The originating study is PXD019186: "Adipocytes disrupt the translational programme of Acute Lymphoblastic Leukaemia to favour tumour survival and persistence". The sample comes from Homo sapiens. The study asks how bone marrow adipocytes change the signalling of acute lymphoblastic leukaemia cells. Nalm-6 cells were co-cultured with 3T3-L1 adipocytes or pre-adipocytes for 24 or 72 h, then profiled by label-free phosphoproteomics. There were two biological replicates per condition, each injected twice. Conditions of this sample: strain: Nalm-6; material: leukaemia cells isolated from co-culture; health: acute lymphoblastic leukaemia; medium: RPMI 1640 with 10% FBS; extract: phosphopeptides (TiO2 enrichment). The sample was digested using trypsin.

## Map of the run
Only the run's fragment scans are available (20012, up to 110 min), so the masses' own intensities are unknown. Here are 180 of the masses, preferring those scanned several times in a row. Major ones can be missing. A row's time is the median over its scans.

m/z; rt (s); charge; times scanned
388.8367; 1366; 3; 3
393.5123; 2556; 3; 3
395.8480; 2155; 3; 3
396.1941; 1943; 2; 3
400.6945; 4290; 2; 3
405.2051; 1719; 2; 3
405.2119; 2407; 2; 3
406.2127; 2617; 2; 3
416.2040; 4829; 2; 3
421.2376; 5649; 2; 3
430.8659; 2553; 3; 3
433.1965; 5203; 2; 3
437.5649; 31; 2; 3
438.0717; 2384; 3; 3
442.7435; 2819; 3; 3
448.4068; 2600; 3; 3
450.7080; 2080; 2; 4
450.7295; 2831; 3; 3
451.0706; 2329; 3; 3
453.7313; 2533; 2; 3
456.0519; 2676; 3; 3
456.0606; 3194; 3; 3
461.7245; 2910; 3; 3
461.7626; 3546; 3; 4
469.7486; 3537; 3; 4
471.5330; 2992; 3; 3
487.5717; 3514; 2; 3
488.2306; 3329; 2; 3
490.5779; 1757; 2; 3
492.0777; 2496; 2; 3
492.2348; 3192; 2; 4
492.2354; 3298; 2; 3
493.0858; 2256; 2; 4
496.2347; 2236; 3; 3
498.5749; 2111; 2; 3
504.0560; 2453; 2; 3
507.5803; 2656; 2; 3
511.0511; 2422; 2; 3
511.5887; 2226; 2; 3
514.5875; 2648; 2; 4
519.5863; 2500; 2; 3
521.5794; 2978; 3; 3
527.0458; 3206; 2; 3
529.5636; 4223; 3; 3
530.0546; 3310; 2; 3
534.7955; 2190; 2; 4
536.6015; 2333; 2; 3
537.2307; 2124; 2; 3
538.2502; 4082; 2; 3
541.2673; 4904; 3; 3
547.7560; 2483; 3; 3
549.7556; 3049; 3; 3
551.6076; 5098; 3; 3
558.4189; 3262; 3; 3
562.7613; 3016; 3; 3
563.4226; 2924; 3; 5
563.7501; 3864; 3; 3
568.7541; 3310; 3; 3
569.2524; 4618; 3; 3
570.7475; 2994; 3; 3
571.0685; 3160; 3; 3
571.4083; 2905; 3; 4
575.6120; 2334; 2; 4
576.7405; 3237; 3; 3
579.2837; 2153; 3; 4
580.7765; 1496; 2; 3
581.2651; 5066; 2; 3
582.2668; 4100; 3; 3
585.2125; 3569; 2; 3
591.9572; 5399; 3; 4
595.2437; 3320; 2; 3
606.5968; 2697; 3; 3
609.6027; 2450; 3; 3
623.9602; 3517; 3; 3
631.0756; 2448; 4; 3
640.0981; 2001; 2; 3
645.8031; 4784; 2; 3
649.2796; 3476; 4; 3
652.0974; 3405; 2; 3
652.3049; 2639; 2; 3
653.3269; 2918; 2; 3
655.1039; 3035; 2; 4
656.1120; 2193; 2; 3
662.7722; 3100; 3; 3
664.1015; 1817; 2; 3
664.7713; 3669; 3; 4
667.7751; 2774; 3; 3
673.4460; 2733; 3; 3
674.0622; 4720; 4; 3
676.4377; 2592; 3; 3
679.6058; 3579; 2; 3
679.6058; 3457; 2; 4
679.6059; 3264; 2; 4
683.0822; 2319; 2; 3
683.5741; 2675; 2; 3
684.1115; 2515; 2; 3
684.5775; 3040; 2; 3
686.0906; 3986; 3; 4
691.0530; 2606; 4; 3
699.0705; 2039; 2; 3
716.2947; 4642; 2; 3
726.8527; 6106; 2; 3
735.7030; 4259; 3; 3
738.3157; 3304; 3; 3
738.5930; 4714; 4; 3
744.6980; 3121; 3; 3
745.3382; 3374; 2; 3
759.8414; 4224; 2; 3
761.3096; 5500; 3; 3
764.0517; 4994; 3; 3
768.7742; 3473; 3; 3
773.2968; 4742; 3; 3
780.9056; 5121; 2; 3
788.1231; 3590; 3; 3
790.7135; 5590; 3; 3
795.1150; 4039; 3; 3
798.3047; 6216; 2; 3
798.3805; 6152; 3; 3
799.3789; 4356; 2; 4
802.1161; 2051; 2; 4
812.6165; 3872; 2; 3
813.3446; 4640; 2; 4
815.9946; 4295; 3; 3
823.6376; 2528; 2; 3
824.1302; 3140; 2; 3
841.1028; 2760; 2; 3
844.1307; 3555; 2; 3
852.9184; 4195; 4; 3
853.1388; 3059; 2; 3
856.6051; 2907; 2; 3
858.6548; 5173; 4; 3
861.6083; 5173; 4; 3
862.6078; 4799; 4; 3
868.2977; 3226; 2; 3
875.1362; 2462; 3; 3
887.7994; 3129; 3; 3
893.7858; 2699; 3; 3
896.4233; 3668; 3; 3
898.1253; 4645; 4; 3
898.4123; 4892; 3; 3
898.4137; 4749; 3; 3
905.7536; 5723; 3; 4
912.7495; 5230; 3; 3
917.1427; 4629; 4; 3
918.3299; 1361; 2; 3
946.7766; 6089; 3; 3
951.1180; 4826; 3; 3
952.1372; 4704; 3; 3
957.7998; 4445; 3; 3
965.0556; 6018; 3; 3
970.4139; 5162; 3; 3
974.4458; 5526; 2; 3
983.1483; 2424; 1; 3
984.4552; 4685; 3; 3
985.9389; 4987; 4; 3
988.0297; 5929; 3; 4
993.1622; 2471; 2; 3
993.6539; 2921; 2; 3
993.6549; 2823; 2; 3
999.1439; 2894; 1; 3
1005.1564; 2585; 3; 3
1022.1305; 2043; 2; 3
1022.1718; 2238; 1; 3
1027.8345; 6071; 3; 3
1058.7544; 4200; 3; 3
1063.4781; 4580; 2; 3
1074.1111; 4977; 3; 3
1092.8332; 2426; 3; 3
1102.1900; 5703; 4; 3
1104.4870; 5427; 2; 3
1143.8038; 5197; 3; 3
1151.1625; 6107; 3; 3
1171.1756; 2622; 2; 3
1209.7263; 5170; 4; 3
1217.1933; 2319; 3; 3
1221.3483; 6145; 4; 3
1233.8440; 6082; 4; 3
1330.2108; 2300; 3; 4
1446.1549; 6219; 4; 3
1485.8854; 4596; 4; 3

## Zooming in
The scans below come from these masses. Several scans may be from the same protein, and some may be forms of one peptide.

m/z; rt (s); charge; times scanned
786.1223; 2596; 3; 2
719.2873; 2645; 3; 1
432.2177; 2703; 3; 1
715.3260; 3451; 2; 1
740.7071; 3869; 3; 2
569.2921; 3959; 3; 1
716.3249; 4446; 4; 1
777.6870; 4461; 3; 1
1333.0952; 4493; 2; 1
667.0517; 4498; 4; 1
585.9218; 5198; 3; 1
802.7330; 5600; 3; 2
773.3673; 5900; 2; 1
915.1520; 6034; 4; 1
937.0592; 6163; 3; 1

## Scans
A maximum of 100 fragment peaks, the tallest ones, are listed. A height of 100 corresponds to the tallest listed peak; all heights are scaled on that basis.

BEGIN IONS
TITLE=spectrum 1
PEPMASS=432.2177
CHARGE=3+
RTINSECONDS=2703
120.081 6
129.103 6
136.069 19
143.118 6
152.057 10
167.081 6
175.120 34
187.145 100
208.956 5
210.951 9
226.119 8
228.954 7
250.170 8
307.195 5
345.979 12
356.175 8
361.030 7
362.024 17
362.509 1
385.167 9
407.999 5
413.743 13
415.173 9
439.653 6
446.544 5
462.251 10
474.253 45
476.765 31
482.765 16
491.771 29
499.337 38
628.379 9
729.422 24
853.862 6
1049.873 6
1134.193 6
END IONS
Call: TLSS[Phospho]PTEPVKR
Reliability: 65%
Close rivals: TLS[Phospho]SPTEPVKR (prob. 30%)
Peak annotations, taking the likeliest candidate:
175.120  y1
187.145  a2
250.170  y4^2+
413.743  y7^2+
491.771  y9-H3PO4^2+
499.337  y4
628.379  y5
729.422  y6

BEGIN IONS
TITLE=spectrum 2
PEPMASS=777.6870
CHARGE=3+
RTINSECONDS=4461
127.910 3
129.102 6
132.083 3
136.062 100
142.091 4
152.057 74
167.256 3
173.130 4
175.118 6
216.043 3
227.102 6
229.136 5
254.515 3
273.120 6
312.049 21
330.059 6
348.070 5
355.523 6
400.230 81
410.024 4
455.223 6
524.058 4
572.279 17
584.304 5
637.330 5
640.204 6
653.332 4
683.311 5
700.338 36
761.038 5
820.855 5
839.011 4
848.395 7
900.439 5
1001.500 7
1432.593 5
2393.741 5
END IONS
Call: SGQSLTVPESTY[Phospho]TSIQGDPQR
Reliability: 55%
Close rivals: SGQSLTVPEST[Phospho]YTSIQGDPQR (prob. 10%); SGQSLT[Phospho]VPESTYTSIQGDPQR (prob. 5%); SGQS[Phospho]LTVPESTYTSIQGDPQR (prob. 5%)
Peak annotations, taking the likeliest candidate:
175.118  y1
216.043  imm(Y(ph))
273.120  b3
400.230  y3
455.223  b5-H2O
572.279  y5
683.311  y6-NH3
700.338  y6
820.855  y14-H2O^2+
900.439  y8
1001.500  y9
1432.593  y12

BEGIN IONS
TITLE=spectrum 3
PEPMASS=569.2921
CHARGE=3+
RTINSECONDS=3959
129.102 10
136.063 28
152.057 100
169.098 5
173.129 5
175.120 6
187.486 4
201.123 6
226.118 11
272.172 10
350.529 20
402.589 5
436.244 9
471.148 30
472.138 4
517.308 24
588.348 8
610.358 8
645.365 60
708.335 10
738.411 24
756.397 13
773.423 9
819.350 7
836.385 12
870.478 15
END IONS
Call: KLS[Phospho]GLEQPQGALQTR
Reliability: 99%
Peak annotations:
175.120  y1
226.118  int. QP
517.308  y4
588.348  y5
610.358  b6-H3PO4
645.365  y6
708.335  b6
738.411  b7-H3PO4
756.397  y7-NH3
773.423  y7
819.350  b7-NH3
836.385  b7
870.478  y8

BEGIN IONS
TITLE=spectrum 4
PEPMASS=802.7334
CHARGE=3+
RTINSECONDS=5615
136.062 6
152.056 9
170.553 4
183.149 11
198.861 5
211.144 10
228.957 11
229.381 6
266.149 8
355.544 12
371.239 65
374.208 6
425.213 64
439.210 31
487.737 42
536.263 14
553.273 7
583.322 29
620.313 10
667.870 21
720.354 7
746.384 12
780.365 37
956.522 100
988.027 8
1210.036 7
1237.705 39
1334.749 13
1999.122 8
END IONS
Call: HGLTSGSAS[Phospho]PPPPALPLYPDPVR
Reliability: 70%
Close rivals: HGLTSGS[Phospho]ASPPPPALPLYPDPVR (prob. 15%)
Peak annotations, taking the likeliest candidate:
183.149  int. LP-CO
211.144  int. LP
266.149  int. PPA
371.239  y3
374.208  int. PLY
439.210  b10-H3PO4^2+
487.737  b11-H3PO4^2+
536.263  b12-H3PO4^2+
553.273  b6
583.322  y5
620.313  b14-H3PO4^2+
667.870  y12^2+
746.384  y6
780.365  b9-H3PO4
956.522  y8
1237.705  y11
1334.749  y12

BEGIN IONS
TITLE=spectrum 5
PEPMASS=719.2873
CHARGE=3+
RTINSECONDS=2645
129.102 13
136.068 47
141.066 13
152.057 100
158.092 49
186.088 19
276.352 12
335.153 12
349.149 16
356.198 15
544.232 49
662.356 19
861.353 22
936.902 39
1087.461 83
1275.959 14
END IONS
Call: NAYSSS[Phospho]HLEPESSSQHC[Carbamidomethyl]R
Reliability: 40%
Close rivals: NAYSS[Phospho]SHLEPESSSQHC[Carbamidomethyl]R (prob. 30%); NAYS[Phospho]SSHLEPESSSQHC[Carbamidomethyl]R (prob. 20%)
Peak annotations, taking the likeliest candidate:
158.092  a2
186.088  b2
335.153  y2
349.149  b3
544.232  y9^2+
861.353  y7
936.902  y16-H3PO4^2+
1087.461  y9

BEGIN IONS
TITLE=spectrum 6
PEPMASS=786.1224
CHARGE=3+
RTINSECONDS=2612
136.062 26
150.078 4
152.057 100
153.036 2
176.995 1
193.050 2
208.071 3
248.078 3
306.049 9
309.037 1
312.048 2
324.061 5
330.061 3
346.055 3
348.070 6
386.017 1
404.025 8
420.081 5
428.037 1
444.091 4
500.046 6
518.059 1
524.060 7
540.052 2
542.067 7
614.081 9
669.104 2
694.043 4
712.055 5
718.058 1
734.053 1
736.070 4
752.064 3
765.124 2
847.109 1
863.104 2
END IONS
Call: unknown

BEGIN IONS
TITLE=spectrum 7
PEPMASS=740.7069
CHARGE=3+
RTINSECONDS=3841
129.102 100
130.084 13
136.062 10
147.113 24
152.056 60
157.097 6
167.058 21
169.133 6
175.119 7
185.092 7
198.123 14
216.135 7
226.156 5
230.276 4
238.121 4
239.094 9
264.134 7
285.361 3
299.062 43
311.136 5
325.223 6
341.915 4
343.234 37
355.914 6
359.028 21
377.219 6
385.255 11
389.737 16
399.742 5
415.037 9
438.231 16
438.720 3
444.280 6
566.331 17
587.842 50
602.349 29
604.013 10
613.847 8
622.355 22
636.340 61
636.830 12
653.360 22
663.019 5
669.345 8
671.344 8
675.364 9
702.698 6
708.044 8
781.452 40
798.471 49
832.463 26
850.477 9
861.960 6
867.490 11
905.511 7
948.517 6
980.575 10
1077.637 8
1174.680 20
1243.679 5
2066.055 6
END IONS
Call: KSPSGPVKS[Phospho]PPLS[Phospho]PVGTTPVK
Reliability: 99%
Peak annotations:
129.102  y1-H2O
130.084  y1-NH3
147.113  y1
157.097  b3^2+
185.092  int. SP
198.123  b2-H2O
216.135  b2
325.223  y3-H2O
343.234  y3
399.742  y8^2+
438.231  int. PSGPV
444.280  y4
566.331  int. PSGPVK
587.842  y12-H3PO4^2+
602.349  y6
636.340  b7-NH3
636.830  y12^2+
653.360  b7
671.344  y13-H3PO4^2+
708.044  parent-H3PO4^3+
781.452  b8
798.471  y8
850.477  b9-H3PO4
861.960  y17-H3PO4^2+
867.490  y9-H3PO4
980.575  y10-H3PO4
1077.637  y11-H3PO4
1174.680  y12-H3PO4

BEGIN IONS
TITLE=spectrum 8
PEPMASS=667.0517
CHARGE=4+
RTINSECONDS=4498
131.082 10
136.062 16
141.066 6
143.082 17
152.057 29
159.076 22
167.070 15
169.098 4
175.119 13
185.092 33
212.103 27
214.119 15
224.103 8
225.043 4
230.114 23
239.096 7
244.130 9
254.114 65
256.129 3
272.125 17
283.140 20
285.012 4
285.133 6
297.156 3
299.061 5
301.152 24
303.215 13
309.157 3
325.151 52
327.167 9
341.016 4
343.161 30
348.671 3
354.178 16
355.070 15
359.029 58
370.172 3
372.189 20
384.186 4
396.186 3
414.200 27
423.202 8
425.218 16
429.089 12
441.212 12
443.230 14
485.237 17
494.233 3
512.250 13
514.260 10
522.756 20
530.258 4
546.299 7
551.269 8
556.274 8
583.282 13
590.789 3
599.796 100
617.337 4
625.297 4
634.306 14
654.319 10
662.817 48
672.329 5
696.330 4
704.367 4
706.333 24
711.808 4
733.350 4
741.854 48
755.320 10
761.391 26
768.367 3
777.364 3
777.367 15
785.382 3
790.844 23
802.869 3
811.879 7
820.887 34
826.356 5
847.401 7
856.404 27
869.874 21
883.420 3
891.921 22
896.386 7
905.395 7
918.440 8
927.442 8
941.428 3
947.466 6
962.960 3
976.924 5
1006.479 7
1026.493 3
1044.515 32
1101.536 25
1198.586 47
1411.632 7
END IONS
Call: [Acetyl]-AASAAAASAAAASAASGS[Phospho]PGPGEGSAGGEKR
Reliability: 99%
Peak annotations:
131.082  int. AS-CO
141.066  int. AS-H2O
143.082  int. AA
159.076  int. AS
175.119  y1
185.092  b2
212.103  int. GPG
214.119  int. AAA
230.114  int. ASA
244.130  a3
254.114  b3-H2O
272.125  b3
301.152  int. ASAA
303.215  y2
309.157  int. PGPG
325.151  b4-H2O
343.161  b4
372.189  y8-H2O^2+
396.186  b5-H2O
414.200  b5
485.237  b6
522.756  y11^2+
546.299  y5
551.269  y12^2+
556.274  b7
590.789  y13-H2O^2+
599.796  y13^2+
617.337  y6
625.297  b8-H2O
634.306  y14-H3PO4^2+
662.817  y15-H3PO4^2+
696.330  b9-H2O
704.367  y7
706.333  y16-H3PO4^2+
711.808  y15^2+
741.854  y17-H3PO4^2+
755.320  y16^2+
761.391  y8
777.367  y18-H3PO4^2+
785.382  b10
790.844  y17^2+
820.887  y19-H3PO4^2+
826.356  y18^2+
869.874  y19^2+
891.921  y21-H3PO4^2+
896.386  y20-H2O^2+
905.395  y20^2+
947.466  y10
962.960  y23-H3PO4^2+
1006.479  y24-H3PO4^2+
1026.493  y11-H2O
1044.515  y11
1101.536  y12
1198.586  y13

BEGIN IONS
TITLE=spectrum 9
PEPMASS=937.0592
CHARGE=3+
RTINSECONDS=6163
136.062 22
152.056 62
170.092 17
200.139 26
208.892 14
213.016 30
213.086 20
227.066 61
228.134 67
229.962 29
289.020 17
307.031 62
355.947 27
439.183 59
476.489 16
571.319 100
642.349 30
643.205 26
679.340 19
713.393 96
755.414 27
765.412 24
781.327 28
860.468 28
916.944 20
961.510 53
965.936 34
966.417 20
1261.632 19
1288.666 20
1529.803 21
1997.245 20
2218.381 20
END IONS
Call: NLDPDPEPPS[Phospho]PDS[Phospho]PTETFAAPAEVR
Reliability: 90%
Peak annotations:
200.139  a2
213.086  int. DP
228.134  b2
439.183  int. PDPE
571.319  y5
642.349  y6
679.340  y13-H3PO4^2+
713.393  y7
781.327  b7
860.468  y8
961.510  y9
965.936  y18-H3PO4^2+
1288.666  y12

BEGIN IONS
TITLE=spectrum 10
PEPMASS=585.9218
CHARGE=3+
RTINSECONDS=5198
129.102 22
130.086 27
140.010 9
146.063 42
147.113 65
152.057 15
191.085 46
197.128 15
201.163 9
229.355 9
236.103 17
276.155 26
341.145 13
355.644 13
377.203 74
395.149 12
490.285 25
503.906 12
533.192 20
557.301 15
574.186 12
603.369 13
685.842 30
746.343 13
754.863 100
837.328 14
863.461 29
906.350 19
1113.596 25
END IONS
Call: MSS[Phospho]PC[Carbamidomethyl]HIEMILTEK
Reliability: 75%
Close rivals: MS[Phospho]SPC[Carbamidomethyl]HIEMILTEK (prob. 25%)
Peak annotations, taking the likeliest candidate:
129.102  y1-H2O
130.086  y1-NH3
147.113  y1
191.085  a2
276.155  y2
377.203  y3
395.149  int. PC[Carbamidomethyl]H
490.285  y4
557.301  y9^2+
603.369  y5
685.842  y11^2+
863.461  y7
1113.596  y9

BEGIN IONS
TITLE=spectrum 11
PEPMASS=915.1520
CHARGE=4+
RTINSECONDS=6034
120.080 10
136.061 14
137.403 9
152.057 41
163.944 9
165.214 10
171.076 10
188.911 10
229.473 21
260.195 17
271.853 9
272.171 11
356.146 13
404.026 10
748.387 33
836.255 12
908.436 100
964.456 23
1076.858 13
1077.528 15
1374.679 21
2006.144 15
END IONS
Call: no reliable match

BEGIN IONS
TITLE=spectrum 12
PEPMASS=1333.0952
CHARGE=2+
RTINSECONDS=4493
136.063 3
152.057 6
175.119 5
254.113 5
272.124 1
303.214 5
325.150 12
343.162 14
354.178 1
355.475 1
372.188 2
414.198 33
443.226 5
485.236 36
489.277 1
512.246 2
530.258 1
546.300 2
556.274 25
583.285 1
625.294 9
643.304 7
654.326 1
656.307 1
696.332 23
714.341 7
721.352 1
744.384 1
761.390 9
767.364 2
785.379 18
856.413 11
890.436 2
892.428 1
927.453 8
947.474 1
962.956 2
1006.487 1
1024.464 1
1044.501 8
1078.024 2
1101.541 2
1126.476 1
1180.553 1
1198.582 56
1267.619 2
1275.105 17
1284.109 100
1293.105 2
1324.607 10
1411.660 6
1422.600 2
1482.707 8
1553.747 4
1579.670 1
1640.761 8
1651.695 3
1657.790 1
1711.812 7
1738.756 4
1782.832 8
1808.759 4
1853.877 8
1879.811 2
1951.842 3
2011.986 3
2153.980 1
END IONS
The same neutral mass as scan 8, at another charge and at about the same time. The peaks in common include that scan's b7, b10, y1, y2, y5, y8, y11 and y13.
Call: [Acetyl]-AASAAAASAAAASAASGS[Phospho]PGPGEGSAGGEKR
Reliability: 99%
Peak annotations:
175.119  y1
254.113  b3-H2O
272.124  b3
303.214  y2
325.150  b4-H2O
343.162  b4
372.188  int. GGEK
414.198  b5
485.236  b6
489.277  y4
546.300  y5
556.274  b7
625.294  b8-H2O
643.304  b8
696.332  b9-H2O
714.341  b9
761.390  y8
767.364  b10-H2O
785.379  b10
856.413  b11
890.436  y9
927.453  b12
962.956  y23-H3PO4^2+
1044.501  y11
1198.582  y13
1284.109  parent-H3PO4^2+
1411.660  y16-H3PO4
1422.600  y15
1482.707  y17-H3PO4
1640.761  y19-H3PO4
1651.695  y18
1711.812  y20-H3PO4
1738.756  y19
1782.832  y21-H3PO4
1853.877  y22-H3PO4
1951.842  y22

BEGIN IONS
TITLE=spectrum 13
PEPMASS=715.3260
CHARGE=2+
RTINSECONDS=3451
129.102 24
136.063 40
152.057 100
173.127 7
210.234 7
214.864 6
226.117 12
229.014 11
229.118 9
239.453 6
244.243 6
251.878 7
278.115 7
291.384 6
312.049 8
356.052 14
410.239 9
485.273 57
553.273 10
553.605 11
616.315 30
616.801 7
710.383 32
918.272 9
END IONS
Call: unassigned

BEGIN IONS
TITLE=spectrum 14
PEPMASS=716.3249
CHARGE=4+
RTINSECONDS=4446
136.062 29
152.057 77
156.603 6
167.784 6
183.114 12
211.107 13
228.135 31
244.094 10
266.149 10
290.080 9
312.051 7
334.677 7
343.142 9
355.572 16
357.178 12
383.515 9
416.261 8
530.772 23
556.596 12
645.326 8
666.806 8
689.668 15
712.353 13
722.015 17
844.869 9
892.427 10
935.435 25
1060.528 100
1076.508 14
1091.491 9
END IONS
Call: LNEC[Carbamidomethyl]IS[Phospho]PVANEMNHLPAHSHDLQR
Reliability: 90%
Peak annotations:
211.107  b2-NH3
228.135  b2
244.094  int. NE
266.149  y4^2+
290.080  int. EC[Carbamidomethyl]
334.677  y5^2+
357.178  b3
416.261  y3
530.772  y9^2+
892.427  y7
935.435  y16^2+
1060.528  y9

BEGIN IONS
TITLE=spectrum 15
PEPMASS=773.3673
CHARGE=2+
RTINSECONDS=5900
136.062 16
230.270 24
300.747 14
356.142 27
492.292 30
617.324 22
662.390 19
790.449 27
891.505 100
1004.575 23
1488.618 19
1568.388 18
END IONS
Call: AS[Phospho]DTSLTQGIVAFR
Reliability: 50%
Close rivals: ASDT[Phospho]SLTQGIVAFR (prob. 20%); ASDTS[Phospho]LTQGIVAFR (prob. 20%)
Peak annotations, taking the likeliest candidate:
492.292  y4
662.390  y6
790.449  y7
891.505  y8
1004.575  y9

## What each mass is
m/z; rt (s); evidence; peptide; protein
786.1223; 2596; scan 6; unassigned; -
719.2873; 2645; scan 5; NAYSSS[Phospho]HLEPESSSQHC[Carbamidomethyl]R (site uncertain); FRMD4B
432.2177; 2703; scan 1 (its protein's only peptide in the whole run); TLSS[Phospho]PTEPVKR (site uncertain); PSMB10 (rests on one peptide)
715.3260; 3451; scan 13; unassigned; -
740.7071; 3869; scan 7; KSPSGPVKS[Phospho]PPLS[Phospho]PVGTTPVK; C2orf49
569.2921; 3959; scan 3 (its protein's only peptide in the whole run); KLS[Phospho]GLEQPQGALQTR; WDR74 (rests on one peptide)
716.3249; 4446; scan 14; LNEC[Carbamidomethyl]IS[Phospho]PVANEMNHLPAHSHDLQR; SP100
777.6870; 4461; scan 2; SGQSLTVPESTY[Phospho]TSIQGDPQR (uncertain); PAG1, if the peptide is right
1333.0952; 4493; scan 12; [Acetyl]-AASAAAASAAAASAASGS[Phospho]PGPGEGSAGGEKR; TRIM28
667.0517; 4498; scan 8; [Acetyl]-AASAAAASAAAASAASGS[Phospho]PGPGEGSAGGEKR; TRIM28
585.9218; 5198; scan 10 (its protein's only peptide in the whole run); MSS[Phospho]PC[Carbamidomethyl]HIEMILTEK (site uncertain); RPL17 (rests on one peptide)
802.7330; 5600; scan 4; HGLTSGSAS[Phospho]PPPPALPLYPDPVR (site uncertain); ZNF592
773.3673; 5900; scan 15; AS[Phospho]DTSLTQGIVAFR (site uncertain); SIK2
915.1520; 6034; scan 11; unassigned; -
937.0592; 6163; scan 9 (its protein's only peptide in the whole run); NLDPDPEPPS[Phospho]PDS[Phospho]PTETFAAPAEVR; SPINDOC (rests on one peptide)